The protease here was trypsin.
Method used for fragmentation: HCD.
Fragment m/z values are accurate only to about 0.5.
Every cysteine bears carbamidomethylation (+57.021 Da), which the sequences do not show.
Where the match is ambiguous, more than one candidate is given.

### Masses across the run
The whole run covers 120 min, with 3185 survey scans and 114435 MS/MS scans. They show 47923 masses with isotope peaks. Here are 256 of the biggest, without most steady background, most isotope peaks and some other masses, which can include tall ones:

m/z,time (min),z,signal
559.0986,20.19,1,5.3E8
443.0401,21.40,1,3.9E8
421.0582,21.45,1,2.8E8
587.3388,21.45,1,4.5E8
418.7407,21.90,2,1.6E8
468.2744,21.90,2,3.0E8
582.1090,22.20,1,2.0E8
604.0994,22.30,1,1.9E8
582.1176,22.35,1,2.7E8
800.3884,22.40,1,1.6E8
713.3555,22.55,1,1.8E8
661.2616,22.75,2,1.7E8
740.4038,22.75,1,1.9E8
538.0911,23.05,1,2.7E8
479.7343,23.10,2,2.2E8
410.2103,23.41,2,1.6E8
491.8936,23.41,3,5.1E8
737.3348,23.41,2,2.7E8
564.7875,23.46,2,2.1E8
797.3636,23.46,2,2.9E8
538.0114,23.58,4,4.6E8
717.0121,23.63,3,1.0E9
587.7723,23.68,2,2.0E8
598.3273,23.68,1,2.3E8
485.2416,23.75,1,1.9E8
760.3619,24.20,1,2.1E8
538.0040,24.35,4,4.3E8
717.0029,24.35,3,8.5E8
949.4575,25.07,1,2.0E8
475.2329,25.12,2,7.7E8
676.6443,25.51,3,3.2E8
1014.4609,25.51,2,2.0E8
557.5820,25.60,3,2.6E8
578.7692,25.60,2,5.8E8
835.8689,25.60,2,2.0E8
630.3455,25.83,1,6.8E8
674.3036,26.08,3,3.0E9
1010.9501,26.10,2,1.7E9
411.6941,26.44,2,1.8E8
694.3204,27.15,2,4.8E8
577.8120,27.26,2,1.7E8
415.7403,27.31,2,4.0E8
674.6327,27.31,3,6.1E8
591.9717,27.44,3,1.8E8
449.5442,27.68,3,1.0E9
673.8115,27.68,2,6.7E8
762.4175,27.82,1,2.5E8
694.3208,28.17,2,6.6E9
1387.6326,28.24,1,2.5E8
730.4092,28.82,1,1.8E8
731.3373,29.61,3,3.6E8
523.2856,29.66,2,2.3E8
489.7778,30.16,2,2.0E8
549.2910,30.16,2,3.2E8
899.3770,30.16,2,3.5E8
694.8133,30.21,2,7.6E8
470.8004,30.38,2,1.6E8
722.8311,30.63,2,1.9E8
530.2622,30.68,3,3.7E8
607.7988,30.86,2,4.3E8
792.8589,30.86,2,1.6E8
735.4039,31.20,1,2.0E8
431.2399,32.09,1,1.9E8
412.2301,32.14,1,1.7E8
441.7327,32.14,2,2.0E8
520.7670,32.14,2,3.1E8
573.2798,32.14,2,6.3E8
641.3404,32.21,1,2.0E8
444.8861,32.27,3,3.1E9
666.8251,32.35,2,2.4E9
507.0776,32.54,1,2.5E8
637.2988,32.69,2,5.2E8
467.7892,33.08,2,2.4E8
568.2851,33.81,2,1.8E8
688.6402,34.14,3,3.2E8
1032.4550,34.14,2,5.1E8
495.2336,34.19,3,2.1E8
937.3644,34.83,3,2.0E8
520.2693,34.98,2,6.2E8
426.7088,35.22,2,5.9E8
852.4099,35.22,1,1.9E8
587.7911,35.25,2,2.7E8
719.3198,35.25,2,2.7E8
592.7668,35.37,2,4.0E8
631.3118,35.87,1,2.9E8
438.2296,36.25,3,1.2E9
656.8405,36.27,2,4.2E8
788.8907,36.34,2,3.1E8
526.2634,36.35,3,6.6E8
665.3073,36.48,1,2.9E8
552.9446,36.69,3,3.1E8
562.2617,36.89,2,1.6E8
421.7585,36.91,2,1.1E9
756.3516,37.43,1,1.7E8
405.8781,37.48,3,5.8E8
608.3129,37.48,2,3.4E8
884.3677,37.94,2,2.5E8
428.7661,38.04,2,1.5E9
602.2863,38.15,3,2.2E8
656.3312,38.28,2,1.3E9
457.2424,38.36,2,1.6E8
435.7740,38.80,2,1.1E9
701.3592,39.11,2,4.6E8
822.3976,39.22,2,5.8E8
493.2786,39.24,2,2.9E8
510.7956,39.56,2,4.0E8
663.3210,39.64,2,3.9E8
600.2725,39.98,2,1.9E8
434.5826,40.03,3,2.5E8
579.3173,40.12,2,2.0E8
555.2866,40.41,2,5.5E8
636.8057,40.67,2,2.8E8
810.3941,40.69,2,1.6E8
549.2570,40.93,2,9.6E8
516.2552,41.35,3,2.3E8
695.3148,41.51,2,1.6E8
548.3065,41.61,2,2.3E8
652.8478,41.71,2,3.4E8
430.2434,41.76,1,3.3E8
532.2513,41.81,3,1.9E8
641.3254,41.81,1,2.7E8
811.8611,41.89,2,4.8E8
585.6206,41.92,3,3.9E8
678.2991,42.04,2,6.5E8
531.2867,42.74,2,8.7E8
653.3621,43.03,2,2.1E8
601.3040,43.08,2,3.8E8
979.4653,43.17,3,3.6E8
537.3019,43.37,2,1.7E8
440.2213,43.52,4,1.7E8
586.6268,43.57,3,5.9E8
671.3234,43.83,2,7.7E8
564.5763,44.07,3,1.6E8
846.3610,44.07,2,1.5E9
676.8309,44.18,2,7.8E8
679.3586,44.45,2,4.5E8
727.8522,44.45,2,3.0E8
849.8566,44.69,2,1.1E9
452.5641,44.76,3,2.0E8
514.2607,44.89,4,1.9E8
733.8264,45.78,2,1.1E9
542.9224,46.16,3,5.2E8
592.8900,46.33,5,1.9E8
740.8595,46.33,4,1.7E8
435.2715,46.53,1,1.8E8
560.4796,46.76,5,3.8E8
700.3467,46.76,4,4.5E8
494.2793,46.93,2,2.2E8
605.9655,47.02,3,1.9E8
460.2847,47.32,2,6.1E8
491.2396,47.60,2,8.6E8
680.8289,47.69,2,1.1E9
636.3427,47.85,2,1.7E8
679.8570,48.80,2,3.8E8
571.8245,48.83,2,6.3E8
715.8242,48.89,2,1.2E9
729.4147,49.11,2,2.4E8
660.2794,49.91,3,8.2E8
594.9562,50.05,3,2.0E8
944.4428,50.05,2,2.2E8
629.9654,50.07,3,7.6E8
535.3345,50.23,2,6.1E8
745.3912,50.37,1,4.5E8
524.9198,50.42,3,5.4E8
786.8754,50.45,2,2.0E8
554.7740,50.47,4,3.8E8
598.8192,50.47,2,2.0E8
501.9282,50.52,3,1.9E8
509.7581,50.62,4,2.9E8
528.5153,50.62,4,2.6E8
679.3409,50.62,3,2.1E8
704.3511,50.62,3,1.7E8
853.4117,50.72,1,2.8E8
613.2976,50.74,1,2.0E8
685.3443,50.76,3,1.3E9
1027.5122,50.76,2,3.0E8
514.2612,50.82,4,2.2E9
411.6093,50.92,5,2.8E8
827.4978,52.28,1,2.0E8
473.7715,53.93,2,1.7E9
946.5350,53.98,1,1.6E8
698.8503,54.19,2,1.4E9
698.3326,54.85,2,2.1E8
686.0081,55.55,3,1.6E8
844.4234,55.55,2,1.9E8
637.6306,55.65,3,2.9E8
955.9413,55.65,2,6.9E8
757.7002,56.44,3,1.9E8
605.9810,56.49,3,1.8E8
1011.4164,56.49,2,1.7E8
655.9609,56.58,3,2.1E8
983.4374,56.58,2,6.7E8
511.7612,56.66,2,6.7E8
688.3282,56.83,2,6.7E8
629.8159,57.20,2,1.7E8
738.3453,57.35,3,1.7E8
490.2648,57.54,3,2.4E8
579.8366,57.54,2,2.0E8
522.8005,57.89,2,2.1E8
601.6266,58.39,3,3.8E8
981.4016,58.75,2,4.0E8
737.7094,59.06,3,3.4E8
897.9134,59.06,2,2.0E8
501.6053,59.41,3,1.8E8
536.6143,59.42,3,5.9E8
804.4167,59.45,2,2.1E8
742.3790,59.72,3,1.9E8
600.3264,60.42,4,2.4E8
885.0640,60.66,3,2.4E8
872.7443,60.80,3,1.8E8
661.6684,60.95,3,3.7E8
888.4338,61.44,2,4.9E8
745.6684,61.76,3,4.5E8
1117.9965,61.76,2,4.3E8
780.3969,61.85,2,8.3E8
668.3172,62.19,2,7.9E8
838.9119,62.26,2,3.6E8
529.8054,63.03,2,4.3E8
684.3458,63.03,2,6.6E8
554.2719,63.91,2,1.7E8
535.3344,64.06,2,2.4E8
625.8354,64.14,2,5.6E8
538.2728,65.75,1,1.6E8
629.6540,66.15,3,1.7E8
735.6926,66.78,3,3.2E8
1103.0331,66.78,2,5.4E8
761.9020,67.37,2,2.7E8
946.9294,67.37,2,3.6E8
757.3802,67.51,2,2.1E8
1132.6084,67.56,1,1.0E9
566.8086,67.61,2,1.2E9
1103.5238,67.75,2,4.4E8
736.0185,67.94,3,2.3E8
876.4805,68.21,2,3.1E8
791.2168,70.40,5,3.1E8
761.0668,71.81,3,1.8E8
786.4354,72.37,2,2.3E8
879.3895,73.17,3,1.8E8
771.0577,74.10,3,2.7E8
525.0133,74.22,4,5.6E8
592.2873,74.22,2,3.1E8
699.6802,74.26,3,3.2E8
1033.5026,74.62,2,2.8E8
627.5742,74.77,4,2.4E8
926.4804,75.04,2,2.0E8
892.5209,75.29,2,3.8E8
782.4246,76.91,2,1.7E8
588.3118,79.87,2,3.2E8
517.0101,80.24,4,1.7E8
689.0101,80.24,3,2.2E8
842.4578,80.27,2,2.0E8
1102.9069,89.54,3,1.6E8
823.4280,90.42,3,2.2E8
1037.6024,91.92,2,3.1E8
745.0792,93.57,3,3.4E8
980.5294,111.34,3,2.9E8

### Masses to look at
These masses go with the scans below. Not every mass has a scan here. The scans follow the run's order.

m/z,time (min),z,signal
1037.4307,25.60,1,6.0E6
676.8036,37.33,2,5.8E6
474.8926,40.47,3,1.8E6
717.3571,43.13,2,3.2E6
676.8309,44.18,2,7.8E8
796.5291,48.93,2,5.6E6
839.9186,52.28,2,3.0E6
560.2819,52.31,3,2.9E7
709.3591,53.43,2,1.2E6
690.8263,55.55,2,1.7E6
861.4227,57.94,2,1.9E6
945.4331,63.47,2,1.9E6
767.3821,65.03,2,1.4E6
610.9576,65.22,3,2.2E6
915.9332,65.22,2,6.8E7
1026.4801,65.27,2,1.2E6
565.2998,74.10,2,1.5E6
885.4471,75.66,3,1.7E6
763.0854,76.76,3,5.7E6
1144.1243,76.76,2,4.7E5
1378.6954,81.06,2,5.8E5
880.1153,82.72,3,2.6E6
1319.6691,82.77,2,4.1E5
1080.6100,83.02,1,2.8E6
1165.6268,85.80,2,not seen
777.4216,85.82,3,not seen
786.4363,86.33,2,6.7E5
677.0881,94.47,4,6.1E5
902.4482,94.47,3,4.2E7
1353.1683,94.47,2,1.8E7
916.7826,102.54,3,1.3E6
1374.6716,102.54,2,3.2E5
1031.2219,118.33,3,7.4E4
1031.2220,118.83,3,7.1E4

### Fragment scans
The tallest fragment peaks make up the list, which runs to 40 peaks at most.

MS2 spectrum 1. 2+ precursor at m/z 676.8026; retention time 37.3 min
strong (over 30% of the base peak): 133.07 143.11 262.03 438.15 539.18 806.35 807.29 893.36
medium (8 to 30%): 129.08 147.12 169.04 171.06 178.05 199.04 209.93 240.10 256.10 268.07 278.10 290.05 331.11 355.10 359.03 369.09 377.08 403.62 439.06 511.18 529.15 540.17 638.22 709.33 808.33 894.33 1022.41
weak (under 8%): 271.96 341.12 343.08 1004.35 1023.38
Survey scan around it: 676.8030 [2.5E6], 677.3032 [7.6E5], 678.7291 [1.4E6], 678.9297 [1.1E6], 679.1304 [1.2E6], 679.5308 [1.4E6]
Rank 1: GLCESPAVTCMK
Conf.: 99%
Identified fragments: [(147.12, "y1"), (278.10, "y2"), (438.15, "y3"), (539.18, "y4"), (638.22, "y5"), (709.33, "y6"), (355.10, "y6^2"), (806.35, "y7"), (403.62, "y7^2"), (893.36, "y8"), (1022.41, "y9"), (171.06, "b2"), (331.11, "b3"), (129.08, "y1-H2O"), (1004.35, "y9-H2O"), (529.15, "b5-H2O"), (143.11, "a2"), (439.06, "y3+i"), (540.17, "y4+i"), (807.29, "y7+i"), (894.33, "y8+i"), (1023.38, "y9+i")]

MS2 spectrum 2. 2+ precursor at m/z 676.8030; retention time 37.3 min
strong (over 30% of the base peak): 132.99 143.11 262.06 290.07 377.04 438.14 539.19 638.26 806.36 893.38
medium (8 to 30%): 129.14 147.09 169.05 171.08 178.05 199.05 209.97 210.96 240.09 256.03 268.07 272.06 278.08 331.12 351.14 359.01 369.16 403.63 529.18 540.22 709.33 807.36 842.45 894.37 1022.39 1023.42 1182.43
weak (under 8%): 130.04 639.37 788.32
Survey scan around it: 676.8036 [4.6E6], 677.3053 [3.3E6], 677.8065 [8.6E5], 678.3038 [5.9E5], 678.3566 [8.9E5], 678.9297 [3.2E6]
The same precursor as scan 1 and at about the same time. The peaks in common include scan 1's y3, y4, y5, y6, y7, y7^2, y8 and y9.
Rank 1: GLCESPAVTCMK
Conf.: 99%
Identified fragments: [(147.09, "y1"), (278.08, "y2"), (438.14, "y3"), (539.19, "y4"), (638.26, "y5"), (709.33, "y6"), (806.36, "y7"), (403.63, "y7^2"), (893.38, "y8"), (1022.39, "y9"), (1182.43, "y10"), (171.08, "b2"), (331.12, "b3"), (129.14, "y1-H2O"), (788.32, "y7-H2O"), (529.18, "b5-H2O"), (143.11, "a2"), (540.22, "y4+i"), (639.37, "y5+i"), (807.36, "y7+i"), (894.37, "y8+i"), (1023.42, "y9+i")]

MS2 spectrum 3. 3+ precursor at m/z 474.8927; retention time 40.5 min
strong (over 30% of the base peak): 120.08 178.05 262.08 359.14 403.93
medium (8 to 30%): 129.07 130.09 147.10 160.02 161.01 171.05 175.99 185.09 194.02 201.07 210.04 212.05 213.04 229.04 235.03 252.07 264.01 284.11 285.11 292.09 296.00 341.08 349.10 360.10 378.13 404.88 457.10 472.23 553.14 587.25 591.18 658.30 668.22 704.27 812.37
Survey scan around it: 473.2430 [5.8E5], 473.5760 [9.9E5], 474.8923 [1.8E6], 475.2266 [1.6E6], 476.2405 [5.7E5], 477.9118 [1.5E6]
Rank 1: DPNHFGPADLPDK
Conf.: 99%
Identified fragments: [(147.10, "y1"), (262.08, "y2"), (359.14, "y3"), (472.23, "y4"), (587.25, "y5"), (658.30, "y6"), (378.13, "y7^2"), (812.37, "y8"), (213.04, "b2"), (668.22, "b6"), (129.07, "y1-H2O"), (185.09, "a2"), (120.08, "imm(F)"), (360.10, "y3+i")]

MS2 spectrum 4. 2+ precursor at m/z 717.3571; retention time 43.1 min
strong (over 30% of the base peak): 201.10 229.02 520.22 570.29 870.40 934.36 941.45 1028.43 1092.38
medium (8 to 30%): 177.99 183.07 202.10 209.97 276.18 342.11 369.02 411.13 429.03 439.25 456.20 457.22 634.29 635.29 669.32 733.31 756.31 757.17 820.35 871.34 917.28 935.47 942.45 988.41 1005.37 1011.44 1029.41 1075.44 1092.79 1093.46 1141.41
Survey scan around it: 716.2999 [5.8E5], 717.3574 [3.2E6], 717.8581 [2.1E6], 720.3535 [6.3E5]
Rank 1: DLLSANSVNPM(ox)TR
Conf.: 99%
Identified fragments: [(276.18, "y2"), (520.22, "y4"), (634.29, "y5"), (733.31, "y6"), (820.35, "y7"), (934.36, "y8"), (1005.37, "y9"), (1092.38, "y10"), (229.02, "b2"), (342.11, "b3"), (429.03, "b4"), (1011.44, "b10"), (917.28, "y8-NH3"), (988.41, "y9-NH3"), (1075.44, "y10-NH3"), (411.13, "b4-H2O"), (1141.41, "b11-NH3"), (201.10, "a2"), (635.29, "y5+i"), (935.47, "y8+i")]

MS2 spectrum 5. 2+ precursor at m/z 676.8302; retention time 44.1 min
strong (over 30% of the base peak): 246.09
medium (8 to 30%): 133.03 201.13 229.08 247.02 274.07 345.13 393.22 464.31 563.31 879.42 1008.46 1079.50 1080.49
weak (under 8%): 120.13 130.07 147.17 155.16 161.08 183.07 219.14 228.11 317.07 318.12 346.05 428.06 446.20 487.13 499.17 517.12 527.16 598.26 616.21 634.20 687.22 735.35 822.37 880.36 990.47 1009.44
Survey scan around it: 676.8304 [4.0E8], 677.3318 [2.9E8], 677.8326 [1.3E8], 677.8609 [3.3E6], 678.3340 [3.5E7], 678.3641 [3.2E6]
Rank 1: CLAEGSGDVAFVK
Conf.: 99%
Identified fragments: [(147.17, "y1"), (393.22, "y3"), (464.31, "y4"), (563.31, "y5"), (735.35, "y7"), (822.37, "y8"), (879.42, "y9"), (1008.46, "y10"), (1079.50, "y11"), (274.07, "b2"), (345.13, "b3"), (130.07, "y1-NH3"), (228.11, "y2-H2O"), (229.08, "y2-NH3"), (990.47, "y10-H2O"), (133.03, "a1"), (317.07, "a3"), (246.09, "a2 or y2"), (120.13, "imm(F)"), (880.36, "y9+i"), (1009.44, "y10+i"), (1080.49, "y11+i")]

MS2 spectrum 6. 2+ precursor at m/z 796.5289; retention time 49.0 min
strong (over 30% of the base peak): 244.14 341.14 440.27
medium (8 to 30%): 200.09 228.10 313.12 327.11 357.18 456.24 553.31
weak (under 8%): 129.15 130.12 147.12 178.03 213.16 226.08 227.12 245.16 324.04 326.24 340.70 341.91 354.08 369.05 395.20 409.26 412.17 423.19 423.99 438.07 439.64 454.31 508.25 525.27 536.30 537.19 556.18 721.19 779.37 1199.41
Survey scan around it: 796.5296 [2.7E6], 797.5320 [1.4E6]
Rank 1: KLVLVLNKIDLVPK
Conf.: 90%
Identified fragments: [(147.12, "y1"), (244.14, "y2"), (456.24, "y4"), (341.14, "b3"), (454.31, "b4"), (553.31, "b5"), (129.15, "y1-H2O"), (226.08, "y2-H2O"), (326.24, "y3-NH3"), (324.04, "b3-NH3"), (536.30, "b5-NH3"), (313.12, "a3"), (525.27, "a5")]

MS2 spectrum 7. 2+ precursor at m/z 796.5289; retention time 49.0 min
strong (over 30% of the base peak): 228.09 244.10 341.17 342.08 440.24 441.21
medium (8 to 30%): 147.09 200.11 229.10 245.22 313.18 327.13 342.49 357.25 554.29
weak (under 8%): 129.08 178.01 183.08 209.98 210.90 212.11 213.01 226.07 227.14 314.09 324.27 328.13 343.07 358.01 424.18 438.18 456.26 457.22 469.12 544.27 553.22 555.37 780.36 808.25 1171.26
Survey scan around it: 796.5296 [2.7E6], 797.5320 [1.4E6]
The same precursor as scan 6 and at about the same time. Shared peaks include scan 6's b3, y1, y2 and y4.
Rank 1: KLVLVLNKIDLVPK
Conf.: 98%
Identified fragments: [(147.09, "y1"), (244.10, "y2"), (456.26, "y4"), (341.17, "b3"), (780.36, "b7"), (129.08, "y1-H2O"), (226.07, "y2-H2O"), (438.18, "y4-H2O"), (554.29, "y5-NH3"), (324.27, "b3-NH3"), (313.18, "a3"), (555.37, "y5-NH3+i")]

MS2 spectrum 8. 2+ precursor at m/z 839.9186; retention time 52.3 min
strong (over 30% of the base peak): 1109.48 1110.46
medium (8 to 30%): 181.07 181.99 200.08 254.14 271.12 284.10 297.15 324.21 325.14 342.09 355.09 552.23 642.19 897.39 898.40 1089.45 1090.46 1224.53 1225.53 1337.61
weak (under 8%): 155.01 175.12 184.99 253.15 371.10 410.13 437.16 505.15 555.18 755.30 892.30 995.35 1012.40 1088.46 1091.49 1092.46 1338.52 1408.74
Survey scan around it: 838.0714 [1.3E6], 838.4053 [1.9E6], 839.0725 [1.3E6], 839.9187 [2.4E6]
Rank 1: QAAAIDPDAALHAVCR
Conf.: 99%
Identified fragments: [(175.12, "y1"), (505.15, "y4"), (642.19, "y5"), (755.30, "y6"), (897.39, "y8"), (1012.40, "y9"), (1109.48, "y10"), (555.18, "y10^2"), (1224.53, "y11"), (1337.61, "y12"), (1408.74, "y13"), (200.08, "b2"), (271.12, "b3"), (342.09, "b4"), (995.35, "y9-NH3"), (1092.46, "y10-NH3"), (181.99, "b2-H2O"), (253.15, "b3-H2O"), (254.14, "b3-NH3"), (324.21, "b4-H2O"), (437.16, "b5-H2O"), (552.23, "b6-H2O"), (1110.46, "y10+i"), (1225.53, "y11+i"), (1338.52, "y12+i")]

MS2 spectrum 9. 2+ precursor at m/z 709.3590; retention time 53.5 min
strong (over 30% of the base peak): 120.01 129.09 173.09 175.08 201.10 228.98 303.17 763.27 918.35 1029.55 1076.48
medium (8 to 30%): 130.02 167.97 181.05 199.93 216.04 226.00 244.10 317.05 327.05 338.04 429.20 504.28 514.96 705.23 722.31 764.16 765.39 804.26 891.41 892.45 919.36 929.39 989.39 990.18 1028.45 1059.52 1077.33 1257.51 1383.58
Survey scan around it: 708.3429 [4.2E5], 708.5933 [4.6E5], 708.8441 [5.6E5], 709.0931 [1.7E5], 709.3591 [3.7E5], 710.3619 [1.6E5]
Compared with scan 4, this peptide measures about 16.00 Da lighter. Shared peaks include that scan's b2 and b4. Moved by the same mass: scan 4's y4 to 504.28, y7 to 804.26, y8 to 918.35, y9 to 989.39, y10 to 1076.48.
Rank 1: DLLSANSVNPMTR
Conf.: 99%
Identified fragments: [(175.08, "y1"), (504.28, "y4"), (804.26, "y7"), (918.35, "y8"), (989.39, "y9"), (1076.48, "y10"), (228.98, "b2"), (429.20, "b4"), (1059.52, "y10-NH3"), (201.10, "a2"), (919.36, "y8+i"), (1077.33, "y10+i")]

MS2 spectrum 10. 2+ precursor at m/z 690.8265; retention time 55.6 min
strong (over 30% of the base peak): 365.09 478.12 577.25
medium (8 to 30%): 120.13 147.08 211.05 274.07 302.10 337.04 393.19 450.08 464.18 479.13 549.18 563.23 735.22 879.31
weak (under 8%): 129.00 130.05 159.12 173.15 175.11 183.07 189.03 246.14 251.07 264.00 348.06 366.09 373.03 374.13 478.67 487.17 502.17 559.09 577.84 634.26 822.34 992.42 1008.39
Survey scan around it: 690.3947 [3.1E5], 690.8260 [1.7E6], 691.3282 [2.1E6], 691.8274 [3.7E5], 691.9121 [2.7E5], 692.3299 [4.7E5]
Compared with scan 5, the neutral mass is about 27.99 Da heavier. Shared peaks include that scan's y1, y3, y4, y5, y7, y8, y9 and y10. Shifted by that mass: scan 5's b2 to 302.10, b3 to 373.03.
Rank 1: (fo)-CLAEGSGDVAFVK
Conf.: 90%
Identified fragments: [(147.08, "y1"), (246.14, "y2"), (393.19, "y3"), (464.18, "y4"), (563.23, "y5"), (735.22, "y7"), (822.34, "y8"), (879.31, "y9"), (1008.39, "y10"), (189.03, "b1"), (302.10, "b2"), (373.03, "b3"), (502.17, "b4"), (559.09, "b5"), (129.00, "y1-H2O"), (274.07, "a2"), (120.13, "imm(F)")]

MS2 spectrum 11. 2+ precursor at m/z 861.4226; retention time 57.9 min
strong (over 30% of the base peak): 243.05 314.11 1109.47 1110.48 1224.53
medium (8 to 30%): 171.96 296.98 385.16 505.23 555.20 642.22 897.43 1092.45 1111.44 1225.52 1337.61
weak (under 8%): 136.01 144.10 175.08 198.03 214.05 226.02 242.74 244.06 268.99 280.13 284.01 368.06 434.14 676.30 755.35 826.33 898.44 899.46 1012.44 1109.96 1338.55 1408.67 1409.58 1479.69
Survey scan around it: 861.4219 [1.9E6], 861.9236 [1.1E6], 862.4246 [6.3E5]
Relative to scan 8, the neutral mass is about 43.01 Da heavier. The peaks in common include that scan's y6, y8, y9, y10, y10^2, y11, y12 and y13. Shifted by that mass: that scan's b2 to 243.05, b3 to 314.11, b4 to 385.16.
Rank 1: (carb)-QAAAIDPDAALHAVCR
Conf.: 90%
Identified fragments: [(175.08, "y1"), (434.14, "y3"), (505.23, "y4"), (642.22, "y5"), (755.35, "y6"), (826.33, "y7"), (897.43, "y8"), (1012.44, "y9"), (1109.47, "y10"), (555.20, "y10^2"), (1224.53, "y11"), (1337.61, "y12"), (1408.67, "y13"), (1479.69, "y14"), (171.96, "b1"), (243.05, "b2"), (314.11, "b3"), (385.16, "b4"), (1092.45, "y10-NH3"), (226.02, "b2-NH3"), (296.98, "b3-NH3"), (368.06, "b4-NH3"), (144.10, "a1"), (898.44, "y8+i"), (1225.52, "y11+i"), (1338.55, "y12+i"), (1409.58, "y13+i")]

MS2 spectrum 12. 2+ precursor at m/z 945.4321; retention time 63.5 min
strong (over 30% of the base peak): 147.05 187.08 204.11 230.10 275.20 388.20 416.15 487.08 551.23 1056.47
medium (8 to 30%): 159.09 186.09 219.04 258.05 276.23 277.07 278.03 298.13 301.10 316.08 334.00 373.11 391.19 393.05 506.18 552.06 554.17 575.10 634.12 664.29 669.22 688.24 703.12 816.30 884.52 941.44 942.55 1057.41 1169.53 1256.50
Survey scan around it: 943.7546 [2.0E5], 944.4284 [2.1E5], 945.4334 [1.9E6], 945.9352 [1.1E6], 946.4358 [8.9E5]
Rank 1: (carb)-GEADAM(ox)SLDGGYLYIAGK
Conf.: 85%
Identified fragments: [(147.05, "y1"), (204.11, "y2"), (275.20, "y3"), (388.20, "y4"), (551.23, "y5"), (664.29, "y6"), (884.52, "y8"), (941.44, "y9"), (1056.47, "y10"), (1169.53, "y11"), (1256.50, "y12"), (230.10, "b2"), (301.10, "b3"), (416.15, "b4"), (487.08, "b5"), (634.12, "b6"), (186.09, "y2-H2O"), (187.08, "y2-NH3"), (258.05, "y3-NH3"), (703.12, "b7-H2O"), (816.30, "b8-H2O"), (552.06, "y5+i"), (942.55, "y9+i"), (1057.41, "y10+i")]

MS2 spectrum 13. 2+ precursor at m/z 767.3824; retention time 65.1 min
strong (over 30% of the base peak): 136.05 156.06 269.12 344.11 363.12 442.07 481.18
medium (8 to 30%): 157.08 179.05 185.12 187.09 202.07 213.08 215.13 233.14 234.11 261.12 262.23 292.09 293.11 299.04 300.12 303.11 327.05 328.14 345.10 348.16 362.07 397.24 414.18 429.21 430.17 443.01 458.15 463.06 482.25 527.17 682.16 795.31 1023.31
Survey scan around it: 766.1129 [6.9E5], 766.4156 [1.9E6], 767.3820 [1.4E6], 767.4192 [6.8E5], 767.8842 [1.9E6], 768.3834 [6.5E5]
Rank 1: ALYYDLISNPDIH
Conf.: 99%
Identified fragments: [(156.06, "y1"), (269.12, "y2"), (481.18, "y4"), (682.16, "y6"), (795.31, "y7"), (185.12, "b2"), (348.16, "b3"), (136.05, "imm(Y)"), (482.25, "y4+i")]

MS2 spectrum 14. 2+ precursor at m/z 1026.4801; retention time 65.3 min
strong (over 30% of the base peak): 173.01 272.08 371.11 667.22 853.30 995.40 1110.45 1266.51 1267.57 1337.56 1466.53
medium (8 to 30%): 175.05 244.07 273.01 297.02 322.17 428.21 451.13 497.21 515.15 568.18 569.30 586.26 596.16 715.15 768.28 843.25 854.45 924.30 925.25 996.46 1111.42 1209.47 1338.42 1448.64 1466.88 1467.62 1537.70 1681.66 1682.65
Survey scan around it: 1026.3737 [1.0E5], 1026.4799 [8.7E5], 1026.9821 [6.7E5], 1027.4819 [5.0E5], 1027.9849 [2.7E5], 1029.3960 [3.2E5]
Rank 1: (carb)-EVVGSAEAGVDAASVSEEFR
Conf.: 85%
Identified fragments: [(175.05, "y1"), (322.17, "y2"), (451.13, "y3"), (667.22, "y5"), (853.30, "y7"), (924.30, "y8"), (995.40, "y9"), (1110.45, "y10"), (1209.47, "y11"), (1266.51, "y12"), (1337.56, "y13"), (1466.53, "y14"), (1537.70, "y15"), (1681.66, "y17"), (173.01, "b1"), (272.08, "b2"), (371.11, "b3"), (428.21, "b4"), (515.15, "b5"), (586.26, "b6"), (715.15, "b7"), (843.25, "b9"), (596.16, "y11-H2O^2"), (1448.64, "y14-H2O"), (497.21, "b5-H2O"), (568.18, "b6-H2O"), (768.28, "b8-H2O"), (244.07, "a2"), (854.45, "y7+i"), (925.25, "y8+i"), (996.46, "y9+i"), (1111.42, "y10+i"), (1267.57, "y12+i"), (1338.42, "y13+i"), (1682.65, "y17+i")]

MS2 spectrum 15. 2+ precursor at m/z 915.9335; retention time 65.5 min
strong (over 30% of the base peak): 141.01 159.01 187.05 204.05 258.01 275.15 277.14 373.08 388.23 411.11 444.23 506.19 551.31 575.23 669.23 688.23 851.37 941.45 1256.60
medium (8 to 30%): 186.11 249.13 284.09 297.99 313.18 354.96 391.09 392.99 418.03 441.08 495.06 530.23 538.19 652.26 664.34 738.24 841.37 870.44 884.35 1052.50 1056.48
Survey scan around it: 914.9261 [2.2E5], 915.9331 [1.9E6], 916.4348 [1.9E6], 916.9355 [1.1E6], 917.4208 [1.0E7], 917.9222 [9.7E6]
Against scan 12, this peptide measures about 59.00 Da lighter. Shared peaks include scan 12's y3, y4, y5, y6, y8, y9, y10 and y12. Shifted by that mass: scan 12's b6 to 575.23.
Rank 1: GEADAMSLDGGYLYIAGK
Conf.: 99%
Identified fragments: [(204.05, "y2"), (275.15, "y3"), (388.23, "y4"), (551.31, "y5"), (664.34, "y6"), (884.35, "y8"), (941.45, "y9"), (1056.48, "y10"), (1256.60, "y12"), (187.05, "b2"), (258.01, "b3"), (373.08, "b4"), (444.23, "b5"), (575.23, "b6"), (186.11, "y2-H2O"), (354.96, "b4-H2O"), (159.01, "a2")]

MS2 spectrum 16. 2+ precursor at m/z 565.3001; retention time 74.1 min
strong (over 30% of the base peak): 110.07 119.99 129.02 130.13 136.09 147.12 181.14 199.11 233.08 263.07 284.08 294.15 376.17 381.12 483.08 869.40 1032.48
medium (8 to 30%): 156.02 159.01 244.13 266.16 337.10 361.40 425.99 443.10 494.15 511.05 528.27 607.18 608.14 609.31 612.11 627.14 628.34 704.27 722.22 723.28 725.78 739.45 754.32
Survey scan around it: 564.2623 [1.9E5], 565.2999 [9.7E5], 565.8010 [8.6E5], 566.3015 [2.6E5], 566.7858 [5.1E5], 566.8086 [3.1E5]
Rank 1: PYDFLLSFK
Conf.: 99%
Identified fragments: [(147.12, "y1"), (294.15, "y2"), (381.12, "y3"), (494.15, "y4"), (607.18, "y5"), (754.32, "y6"), (869.40, "y7"), (1032.48, "y8"), (376.17, "b3"), (129.02, "y1-H2O"), (233.08, "a2"), (119.99, "imm(F)"), (136.09, "imm(Y)")]

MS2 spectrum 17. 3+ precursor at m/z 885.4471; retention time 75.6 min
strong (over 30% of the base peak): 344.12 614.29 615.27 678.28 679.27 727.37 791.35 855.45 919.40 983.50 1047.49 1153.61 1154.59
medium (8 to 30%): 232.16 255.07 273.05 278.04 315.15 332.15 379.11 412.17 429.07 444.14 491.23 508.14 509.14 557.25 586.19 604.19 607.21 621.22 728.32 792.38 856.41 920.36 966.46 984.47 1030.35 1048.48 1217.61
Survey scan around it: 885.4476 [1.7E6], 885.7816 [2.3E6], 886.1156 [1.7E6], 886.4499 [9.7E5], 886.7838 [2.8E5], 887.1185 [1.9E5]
Rank 1: GSQAFLVSIYNEQGIQQIGLEM(ox)GR
Conf.: 99%
Identified fragments: [(232.16, "y2"), (379.11, "y3"), (508.14, "y4"), (621.22, "y5"), (678.28, "y6"), (791.35, "y7"), (919.40, "y8"), (1047.49, "y9"), (1217.61, "y11"), (273.05, "b3"), (344.12, "b4"), (491.23, "b5"), (1030.35, "y9-NH3"), (255.07, "b3-H2O"), (586.19, "b6-H2O"), (604.19, "b6 or y5-NH3"), (679.27, "y6+i"), (792.38, "y7+i"), (920.36, "y8+i")]

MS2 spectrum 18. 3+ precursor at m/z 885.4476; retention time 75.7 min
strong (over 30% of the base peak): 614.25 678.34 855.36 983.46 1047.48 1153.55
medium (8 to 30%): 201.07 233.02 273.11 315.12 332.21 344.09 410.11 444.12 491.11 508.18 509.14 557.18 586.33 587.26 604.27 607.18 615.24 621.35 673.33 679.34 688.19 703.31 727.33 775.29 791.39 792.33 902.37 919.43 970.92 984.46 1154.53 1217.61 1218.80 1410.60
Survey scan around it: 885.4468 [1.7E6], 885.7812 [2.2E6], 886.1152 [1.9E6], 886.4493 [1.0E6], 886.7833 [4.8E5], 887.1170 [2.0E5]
The same precursor as scan 17 and at about the same time. Shared peaks include scan 17's b5, y4, y5, y6, y7, y8, y9 and y11.
Rank 1: GSQAFLVSIYNEQGIQQIGLEM(ox)GR
Conf.: 99%
Identified fragments: [(508.18, "y4"), (621.35, "y5"), (678.34, "y6"), (791.39, "y7"), (919.43, "y8"), (1047.48, "y9"), (1217.61, "y11"), (673.33, "y12^2"), (273.11, "b3"), (344.09, "b4"), (491.11, "b5"), (604.27, "b6"), (703.31, "b7"), (902.37, "y8-NH3"), (586.33, "b6-H2O"), (509.14, "y4+i"), (679.34, "y6+i"), (792.33, "y7+i"), (1218.80, "y11+i")]

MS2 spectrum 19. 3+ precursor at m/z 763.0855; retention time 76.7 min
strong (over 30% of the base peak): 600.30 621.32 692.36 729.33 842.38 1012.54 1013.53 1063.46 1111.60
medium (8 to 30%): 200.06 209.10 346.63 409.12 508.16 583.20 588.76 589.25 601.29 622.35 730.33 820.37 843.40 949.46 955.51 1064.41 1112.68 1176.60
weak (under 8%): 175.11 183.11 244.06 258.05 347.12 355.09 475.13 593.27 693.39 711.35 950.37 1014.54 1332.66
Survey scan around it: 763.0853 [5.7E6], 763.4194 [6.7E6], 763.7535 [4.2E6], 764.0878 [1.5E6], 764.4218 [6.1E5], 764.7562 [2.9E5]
Rank 1: HAAEVLAQENLVGLLEPINTR
Conf.: 99%
Identified fragments: [(175.11, "y1"), (600.30, "y5"), (729.33, "y6"), (842.38, "y7"), (955.51, "y8"), (1012.54, "y9"), (1111.60, "y10"), (209.10, "b2"), (409.12, "b4"), (508.16, "b5"), (621.32, "b6"), (692.36, "b7"), (346.63, "b7^2"), (820.37, "b8"), (949.46, "b9"), (475.13, "b9^2"), (1063.46, "b10"), (1176.60, "b11"), (588.76, "b11^2"), (1332.66, "b13"), (258.05, "y2-H2O"), (583.20, "y5-NH3"), (711.35, "y6-H2O"), (593.27, "a6"), (601.29, "y5+i"), (622.35, "b6+i"), (693.39, "b7+i"), (730.33, "y6+i"), (843.40, "y7+i"), (950.37, "b9+i"), (1013.53, "y9+i"), (1064.41, "b10+i"), (1112.68, "y10+i")]

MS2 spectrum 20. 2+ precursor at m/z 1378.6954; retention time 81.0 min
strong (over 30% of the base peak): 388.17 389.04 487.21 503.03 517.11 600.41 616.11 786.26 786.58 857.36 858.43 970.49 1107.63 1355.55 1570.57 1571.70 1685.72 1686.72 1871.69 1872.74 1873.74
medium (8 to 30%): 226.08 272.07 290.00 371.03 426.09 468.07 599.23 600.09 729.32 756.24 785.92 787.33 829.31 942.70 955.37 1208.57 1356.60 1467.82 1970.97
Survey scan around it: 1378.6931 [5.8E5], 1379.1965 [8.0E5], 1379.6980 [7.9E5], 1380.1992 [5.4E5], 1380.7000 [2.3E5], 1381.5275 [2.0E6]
Rank 1: LNCEVLGVSVDSQFTHLAWINTPR
Conf.: 99%
Identified fragments: [(272.07, "y2"), (487.21, "y4"), (600.41, "y5"), (857.36, "y7"), (970.49, "y8"), (1107.63, "y9"), (1208.57, "y10"), (1355.55, "y11"), (1570.57, "y13"), (785.92, "y13^2"), (1685.72, "y14"), (1871.69, "y16"), (388.17, "b3"), (517.11, "b4"), (616.11, "b5"), (729.32, "b6"), (371.03, "b3-NH3"), (599.23, "b5-NH3"), (955.37, "b9-NH3"), (786.26, "y6 or b7"), (1970.97, "y17 or b18"), (858.43, "y7+i"), (1356.60, "y11+i"), (1571.70, "y13+i"), (1686.72, "y14+i"), (1872.74, "y16+i")]

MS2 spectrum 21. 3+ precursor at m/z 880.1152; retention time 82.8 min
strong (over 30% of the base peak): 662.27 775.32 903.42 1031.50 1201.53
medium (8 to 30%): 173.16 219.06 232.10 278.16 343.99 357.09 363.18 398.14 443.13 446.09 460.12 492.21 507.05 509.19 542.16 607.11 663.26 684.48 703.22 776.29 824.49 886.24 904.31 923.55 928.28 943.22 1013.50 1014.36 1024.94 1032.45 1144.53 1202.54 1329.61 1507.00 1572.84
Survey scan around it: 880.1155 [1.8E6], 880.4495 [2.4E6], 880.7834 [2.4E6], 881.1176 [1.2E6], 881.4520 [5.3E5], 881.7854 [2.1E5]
Against scan 17, this peptide measures about 16.00 Da lighter. The peaks in common include that scan's b4 and y2. Moved by the same mass: scan 17's y3 to 363.18, y4 to 492.21, y6 to 662.27, y7 to 775.32, y9 to 1031.50.
Rank 1: GSQAFLVSIYNEQGIQQIGLEMGR
Conf.: 99%
Identified fragments: [(232.10, "y2"), (363.18, "y3"), (492.21, "y4"), (662.27, "y6"), (775.32, "y7"), (1031.50, "y9"), (1144.53, "y10"), (1201.53, "y11"), (1329.61, "y12"), (1572.84, "y14"), (343.99, "b4"), (703.22, "b7"), (1013.50, "y9-H2O"), (1014.36, "y9-NH3"), (923.55, "b17-H2O^2"), (903.42, "y8 or b9"), (663.26, "y6+i"), (776.29, "y7+i"), (1032.45, "y9+i"), (1202.54, "y11+i")]

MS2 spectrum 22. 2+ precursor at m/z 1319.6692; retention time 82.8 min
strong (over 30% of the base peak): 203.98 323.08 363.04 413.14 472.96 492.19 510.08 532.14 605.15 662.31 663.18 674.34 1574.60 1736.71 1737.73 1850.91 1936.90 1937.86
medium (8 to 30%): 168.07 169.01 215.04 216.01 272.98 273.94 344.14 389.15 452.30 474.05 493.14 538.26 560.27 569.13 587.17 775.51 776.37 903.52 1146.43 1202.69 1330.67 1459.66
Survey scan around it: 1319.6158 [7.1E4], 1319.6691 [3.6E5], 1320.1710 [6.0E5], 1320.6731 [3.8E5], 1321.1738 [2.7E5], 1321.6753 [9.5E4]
The same neutral mass as scan 21, in a different charge state and at about the same time. The peaks in common include scan 21's b4, y3, y4, y6 and y7.
Rank 1: GSQAFLVSIYNEQGIQQIGLEMGR
Conf.: 90%
Identified fragments: [(363.04, "y3"), (492.19, "y4"), (605.15, "y5"), (662.31, "y6"), (775.51, "y7"), (272.98, "b3"), (344.14, "b4"), (215.04, "y2-NH3"), (587.17, "b6-NH3 or y5-H2O"), (903.52, "y8 or b9")]

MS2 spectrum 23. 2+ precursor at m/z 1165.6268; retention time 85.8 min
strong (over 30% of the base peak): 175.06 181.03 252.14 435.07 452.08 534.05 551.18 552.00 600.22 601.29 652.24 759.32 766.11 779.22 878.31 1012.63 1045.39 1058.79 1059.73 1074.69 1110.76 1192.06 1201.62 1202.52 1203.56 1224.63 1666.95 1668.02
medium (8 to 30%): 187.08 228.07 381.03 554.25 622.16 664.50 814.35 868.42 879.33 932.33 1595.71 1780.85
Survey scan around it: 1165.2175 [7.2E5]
Against scan 19, this peptide measures about 43.00 Da heavier. The peaks in common include that scan's y1, y5 and y9. Moved by the same mass: scan 19's b2 to 252.14, b4 to 452.08, b5 to 551.18, b6 to 664.50.
Rank 1: (carb)-HAAEVLAQENLVGLLEPINTR
Conf.: 80%
Identified fragments: [(175.06, "y1"), (600.22, "y5"), (1012.63, "y9"), (1224.63, "y11"), (1595.71, "y14"), (1666.95, "y15"), (181.03, "b1"), (252.14, "b2"), (452.08, "b4"), (551.18, "b5"), (664.50, "b6"), (554.25, "b10^2"), (1201.62, "b11-H2O"), (552.00, "b5+i"), (1202.52, "b11-H2O+i"), (1668.02, "y15+i")]

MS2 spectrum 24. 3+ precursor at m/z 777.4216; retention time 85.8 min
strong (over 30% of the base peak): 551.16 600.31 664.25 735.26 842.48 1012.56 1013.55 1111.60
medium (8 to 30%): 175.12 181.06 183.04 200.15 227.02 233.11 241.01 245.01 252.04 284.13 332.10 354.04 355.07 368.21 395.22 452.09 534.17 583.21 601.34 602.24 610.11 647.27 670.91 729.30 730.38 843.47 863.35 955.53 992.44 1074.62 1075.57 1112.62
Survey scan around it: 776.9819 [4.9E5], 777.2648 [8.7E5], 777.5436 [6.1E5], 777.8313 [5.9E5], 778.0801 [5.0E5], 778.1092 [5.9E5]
Compared with scan 19, this peptide measures about 43.01 Da heavier. The peaks in common include that scan's y1, y5, y6, y7, y8, y9 and y10. Moved by the same mass: scan 19's b2 to 252.04, b4 to 452.09, b5 to 551.16, b6 to 664.25, b7 to 735.26.
Rank 1: (carb)-HAAEVLAQENLVGLLEPINTR
Conf.: 85%
Identified fragments: [(175.12, "y1"), (600.31, "y5"), (729.30, "y6"), (842.48, "y7"), (955.53, "y8"), (1012.56, "y9"), (1111.60, "y10"), (1075.57, "y20^2"), (181.06, "b1"), (252.04, "b2"), (452.09, "b4"), (227.02, "b4^2"), (551.16, "b5"), (664.25, "b6"), (735.26, "b7"), (368.21, "b7^2"), (863.35, "b8"), (992.44, "b9"), (583.21, "y5-NH3"), (601.34, "y5+i"), (730.38, "y6+i"), (843.47, "y7+i"), (1013.55, "y9+i"), (1112.62, "y10+i")]

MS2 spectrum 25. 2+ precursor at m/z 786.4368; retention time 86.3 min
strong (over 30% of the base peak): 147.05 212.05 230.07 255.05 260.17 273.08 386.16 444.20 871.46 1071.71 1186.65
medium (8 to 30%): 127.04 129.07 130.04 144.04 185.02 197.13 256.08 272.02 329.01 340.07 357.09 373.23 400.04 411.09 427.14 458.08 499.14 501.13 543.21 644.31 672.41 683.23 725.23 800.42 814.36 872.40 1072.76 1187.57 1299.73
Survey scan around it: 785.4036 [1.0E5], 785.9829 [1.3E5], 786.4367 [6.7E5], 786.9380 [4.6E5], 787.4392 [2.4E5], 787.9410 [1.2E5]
Rank 1: (carb)-TQLDSLAQEVALLK
Conf.: 85%
Identified fragments: [(147.05, "y1"), (260.17, "y2"), (373.23, "y3"), (444.20, "y4"), (543.21, "y5"), (672.41, "y6"), (800.42, "y7"), (871.46, "y8"), (1071.71, "y10"), (1186.65, "y11"), (1299.73, "y12"), (273.08, "b2"), (386.16, "b3"), (501.13, "b4"), (129.07, "y1-H2O"), (255.05, "b2-H2O"), (683.23, "b6-H2O"), (872.40, "y8+i"), (1072.76, "y10+i"), (1187.57, "y11+i")]

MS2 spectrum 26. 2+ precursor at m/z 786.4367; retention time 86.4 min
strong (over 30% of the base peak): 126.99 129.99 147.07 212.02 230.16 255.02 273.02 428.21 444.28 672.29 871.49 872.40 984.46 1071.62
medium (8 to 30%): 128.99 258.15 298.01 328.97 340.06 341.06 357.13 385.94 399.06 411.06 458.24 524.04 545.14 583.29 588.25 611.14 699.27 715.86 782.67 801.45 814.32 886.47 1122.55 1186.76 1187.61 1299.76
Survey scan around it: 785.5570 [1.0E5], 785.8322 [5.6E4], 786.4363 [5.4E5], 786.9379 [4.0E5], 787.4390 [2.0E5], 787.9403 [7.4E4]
Same precursor as scan 25 and at about the same time. The peaks in common include that scan's b2, y1, y4, y6, y8, y10, y11 and y12.
Rank 1: (carb)-TQLDSLAQEVALLK
Conf.: 85%
Identified fragments: [(147.07, "y1"), (444.28, "y4"), (672.29, "y6"), (871.49, "y8"), (984.46, "y9"), (1071.62, "y10"), (1186.76, "y11"), (1299.76, "y12"), (273.02, "b2"), (588.25, "b5"), (128.99, "y1-H2O"), (255.02, "b2-H2O"), (1187.61, "y11+i")]

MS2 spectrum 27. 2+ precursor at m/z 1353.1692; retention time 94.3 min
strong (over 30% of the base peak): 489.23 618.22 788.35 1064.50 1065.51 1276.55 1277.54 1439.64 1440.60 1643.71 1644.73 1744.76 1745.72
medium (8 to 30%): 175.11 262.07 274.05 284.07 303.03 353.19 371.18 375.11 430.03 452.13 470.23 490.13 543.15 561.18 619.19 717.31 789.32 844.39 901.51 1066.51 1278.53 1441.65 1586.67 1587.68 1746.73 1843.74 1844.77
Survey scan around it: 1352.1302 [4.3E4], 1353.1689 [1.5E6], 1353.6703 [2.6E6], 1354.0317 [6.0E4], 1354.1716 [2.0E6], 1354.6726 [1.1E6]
Rank 1: STLSVTCLVTGFYPDYIAVEWQR
Conf.: 99%
Identified fragments: [(175.11, "y1"), (303.03, "y2"), (489.23, "y3"), (618.22, "y4"), (717.31, "y5"), (788.35, "y6"), (901.51, "y7"), (1064.50, "y8"), (1276.55, "y10"), (1439.64, "y11"), (1586.67, "y12"), (1643.71, "y13"), (1744.76, "y14"), (1843.74, "y15"), (284.07, "b3-H2O"), (371.18, "b4-H2O"), (470.23, "b5-H2O"), (844.39, "b8-H2O"), (274.05, "a3"), (561.18, "a6"), (490.13, "y3+i"), (619.19, "y4+i"), (789.32, "y6+i"), (1065.51, "y8+i"), (1277.54, "y10+i"), (1440.60, "y11+i"), (1587.68, "y12+i"), (1644.73, "y13+i"), (1745.72, "y14+i"), (1844.77, "y15+i")]

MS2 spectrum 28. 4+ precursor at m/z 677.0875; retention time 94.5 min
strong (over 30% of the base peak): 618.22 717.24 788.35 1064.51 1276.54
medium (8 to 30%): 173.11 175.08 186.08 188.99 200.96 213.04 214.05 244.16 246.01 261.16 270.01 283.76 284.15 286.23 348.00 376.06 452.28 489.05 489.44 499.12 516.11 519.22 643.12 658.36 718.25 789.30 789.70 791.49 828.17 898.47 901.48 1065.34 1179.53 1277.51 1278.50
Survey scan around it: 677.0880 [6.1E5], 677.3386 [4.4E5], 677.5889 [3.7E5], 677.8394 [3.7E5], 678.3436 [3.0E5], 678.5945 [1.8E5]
The same neutral mass as scan 27, at another charge and at about the same time. Shared peaks include that scan's y1, y4, y5, y6, y7, y8 and y10.
Rank 1: STLSVTCLVTGFYPDYIAVEWQR
Conf.: 90%
Identified fragments: [(175.08, "y1"), (618.22, "y4"), (717.24, "y5"), (788.35, "y6"), (901.48, "y7"), (1064.51, "y8"), (1179.53, "y9"), (1276.54, "y10"), (188.99, "b2"), (284.15, "b3-H2O"), (718.25, "y5+i"), (789.30, "y6+i"), (1065.34, "y8+i"), (1277.51, "y10+i")]

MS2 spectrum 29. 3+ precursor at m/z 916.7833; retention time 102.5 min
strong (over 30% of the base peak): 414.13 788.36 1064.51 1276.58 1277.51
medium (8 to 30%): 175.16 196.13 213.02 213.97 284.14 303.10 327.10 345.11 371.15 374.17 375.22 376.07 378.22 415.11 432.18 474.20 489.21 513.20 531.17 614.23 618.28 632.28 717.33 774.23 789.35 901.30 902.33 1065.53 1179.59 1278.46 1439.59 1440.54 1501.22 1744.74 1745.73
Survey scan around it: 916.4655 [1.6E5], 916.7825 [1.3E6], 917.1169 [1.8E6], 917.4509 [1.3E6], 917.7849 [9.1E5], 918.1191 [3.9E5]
Compared with scan 27, this peptide measures about 43.00 Da heavier. The peaks in common include that scan's y4, y5, y6, y7, y8, y10, y11 and y14.
Rank 1: (carb)-STLSVTCLVTGFYPDYIAVEWQR
Conf.: 90%
Identified fragments: [(175.16, "y1"), (303.10, "y2"), (489.21, "y3"), (618.28, "y4"), (717.33, "y5"), (788.36, "y6"), (901.30, "y7"), (1064.51, "y8"), (1179.59, "y9"), (1276.58, "y10"), (1439.59, "y11"), (1744.74, "y14"), (345.11, "b3"), (432.18, "b4"), (531.17, "b5"), (632.28, "b6"), (213.97, "b2-H2O"), (327.10, "b3-H2O"), (414.13, "b4-H2O"), (513.20, "b5-H2O"), (614.23, "b6-H2O"), (774.23, "b7-H2O"), (415.11, "b4-H2O+i"), (789.35, "y6+i"), (902.33, "y7+i"), (1065.53, "y8+i"), (1277.51, "y10+i"), (1440.54, "y11+i")]

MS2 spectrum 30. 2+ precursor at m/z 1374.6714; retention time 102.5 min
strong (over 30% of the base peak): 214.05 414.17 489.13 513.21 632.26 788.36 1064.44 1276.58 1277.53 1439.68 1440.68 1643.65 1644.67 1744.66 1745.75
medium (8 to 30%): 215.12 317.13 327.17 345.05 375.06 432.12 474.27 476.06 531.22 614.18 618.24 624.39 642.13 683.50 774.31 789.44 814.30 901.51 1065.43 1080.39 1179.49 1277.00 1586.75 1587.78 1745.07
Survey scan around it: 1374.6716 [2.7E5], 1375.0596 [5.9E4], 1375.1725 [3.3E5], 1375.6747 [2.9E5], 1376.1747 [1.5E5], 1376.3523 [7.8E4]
The same neutral mass as scan 29, in a different charge state and at about the same time. The peaks in common include that scan's y4, y6, y7, y8, y9, y10, y11 and y14.
Rank 1: (carb)-STLSVTCLVTGFYPDYIAVEWQR
Conf.: 90%
Identified fragments: [(489.13, "y3"), (618.24, "y4"), (788.36, "y6"), (901.51, "y7"), (1064.44, "y8"), (1179.49, "y9"), (1276.58, "y10"), (1439.68, "y11"), (1586.75, "y12"), (1643.65, "y13"), (1744.66, "y14"), (345.05, "b3"), (432.12, "b4"), (531.22, "b5"), (632.26, "b6"), (214.05, "b2-H2O"), (327.17, "b3-H2O"), (414.17, "b4-H2O"), (513.21, "b5-H2O"), (614.18, "b6-H2O"), (774.31, "b7-H2O"), (317.13, "a3"), (789.44, "y6+i"), (1065.43, "y8+i"), (1440.68, "y11+i"), (1644.67, "y13+i")]

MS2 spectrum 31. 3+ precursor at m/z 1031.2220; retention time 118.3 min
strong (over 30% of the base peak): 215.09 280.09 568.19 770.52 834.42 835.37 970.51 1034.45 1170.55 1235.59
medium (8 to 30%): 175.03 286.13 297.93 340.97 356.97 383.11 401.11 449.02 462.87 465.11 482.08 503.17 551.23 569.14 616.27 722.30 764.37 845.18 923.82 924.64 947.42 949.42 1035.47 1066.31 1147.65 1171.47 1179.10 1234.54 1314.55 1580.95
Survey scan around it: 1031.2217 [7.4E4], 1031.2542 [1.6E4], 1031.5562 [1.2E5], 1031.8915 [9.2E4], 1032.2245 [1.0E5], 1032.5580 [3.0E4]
Rank 1: TLAAAAPDQNIFFSPLSISLSLAM(ox)LSLGAR
Conf.: 90%
Identified fragments: [(175.03, "y1"), (503.17, "y5"), (616.27, "y6"), (834.42, "y8"), (947.42, "y9"), (1034.45, "y10"), (1147.65, "y11"), (1234.54, "y12"), (215.09, "b2"), (286.13, "b3"), (356.97, "b4"), (1066.31, "b11"), (568.19, "a7"), (835.37, "y8+i"), (1035.47, "y10+i")]

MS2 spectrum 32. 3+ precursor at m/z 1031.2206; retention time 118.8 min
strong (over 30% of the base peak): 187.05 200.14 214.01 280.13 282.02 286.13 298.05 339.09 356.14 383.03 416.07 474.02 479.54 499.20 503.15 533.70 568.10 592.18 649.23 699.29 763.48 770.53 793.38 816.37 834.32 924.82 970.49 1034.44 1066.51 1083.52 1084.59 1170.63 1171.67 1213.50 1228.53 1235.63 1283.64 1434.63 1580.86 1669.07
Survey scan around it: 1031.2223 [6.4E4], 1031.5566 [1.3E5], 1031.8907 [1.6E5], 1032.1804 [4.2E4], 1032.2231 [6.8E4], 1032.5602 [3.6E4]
Same precursor as scan 31 and at about the same time. The peaks in common include that scan's b3, b11, y5, y8 and y10.
Rank 1: TLAAAAPDQNIFFSPLSISLSLAM(ox)LSLGAR
Conf.: 90%
Identified fragments: [(416.07, "y4"), (503.15, "y5"), (763.48, "y7"), (834.32, "y8"), (1034.44, "y10"), (1434.63, "y14"), (286.13, "b3"), (499.20, "b6"), (1066.51, "b11"), (1213.50, "b12"), (339.09, "b4-H2O"), (187.05, "a2")]

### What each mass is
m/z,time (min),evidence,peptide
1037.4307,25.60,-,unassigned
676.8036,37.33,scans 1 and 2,GLCESPAVTCMK
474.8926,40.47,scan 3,DPNHFGPADLPDK
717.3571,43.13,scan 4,DLLSANSVNPM(ox)TR
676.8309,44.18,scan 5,CLAEGSGDVAFVK
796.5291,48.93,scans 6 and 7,KLVLVLNKIDLVPK
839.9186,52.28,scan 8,QAAAIDPDAALHAVCR
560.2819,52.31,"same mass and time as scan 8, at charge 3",QAAAIDPDAALHAVCR
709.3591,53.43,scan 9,DLLSANSVNPMTR
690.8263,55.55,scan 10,(fo)-CLAEGSGDVAFVK
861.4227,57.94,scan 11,(carb)-QAAAIDPDAALHAVCR
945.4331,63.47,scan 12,(carb)-GEADAM(ox)SLDGGYLYIAGK
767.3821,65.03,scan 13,ALYYDLISNPDIH
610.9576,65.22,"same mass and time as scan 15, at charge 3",GEADAMSLDGGYLYIAGK
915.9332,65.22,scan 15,GEADAMSLDGGYLYIAGK
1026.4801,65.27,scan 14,(carb)-EVVGSAEAGVDAASVSEEFR
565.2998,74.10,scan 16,PYDFLLSFK
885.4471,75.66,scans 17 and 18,GSQAFLVSIYNEQGIQQIGLEM(ox)GR
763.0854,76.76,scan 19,HAAEVLAQENLVGLLEPINTR
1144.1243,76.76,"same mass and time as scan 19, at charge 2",HAAEVLAQENLVGLLEPINTR
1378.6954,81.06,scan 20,LNCEVLGVSVDSQFTHLAWINTPR
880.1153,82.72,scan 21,GSQAFLVSIYNEQGIQQIGLEMGR
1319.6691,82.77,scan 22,GSQAFLVSIYNEQGIQQIGLEMGR
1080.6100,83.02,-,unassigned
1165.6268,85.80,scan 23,(carb)-HAAEVLAQENLVGLLEPINTR (uncertain)
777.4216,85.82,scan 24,(carb)-HAAEVLAQENLVGLLEPINTR
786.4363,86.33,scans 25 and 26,(carb)-TQLDSLAQEVALLK
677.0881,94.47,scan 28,STLSVTCLVTGFYPDYIAVEWQR
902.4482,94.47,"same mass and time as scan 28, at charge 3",STLSVTCLVTGFYPDYIAVEWQR
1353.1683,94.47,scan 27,STLSVTCLVTGFYPDYIAVEWQR
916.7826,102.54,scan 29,(carb)-STLSVTCLVTGFYPDYIAVEWQR
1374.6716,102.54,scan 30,(carb)-STLSVTCLVTGFYPDYIAVEWQR
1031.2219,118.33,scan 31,TLAAAAPDQNIFFSPLSISLSLAM(ox)LSLGAR
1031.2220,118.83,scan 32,TLAAAAPDQNIFFSPLSISLSLAM(ox)LSLGAR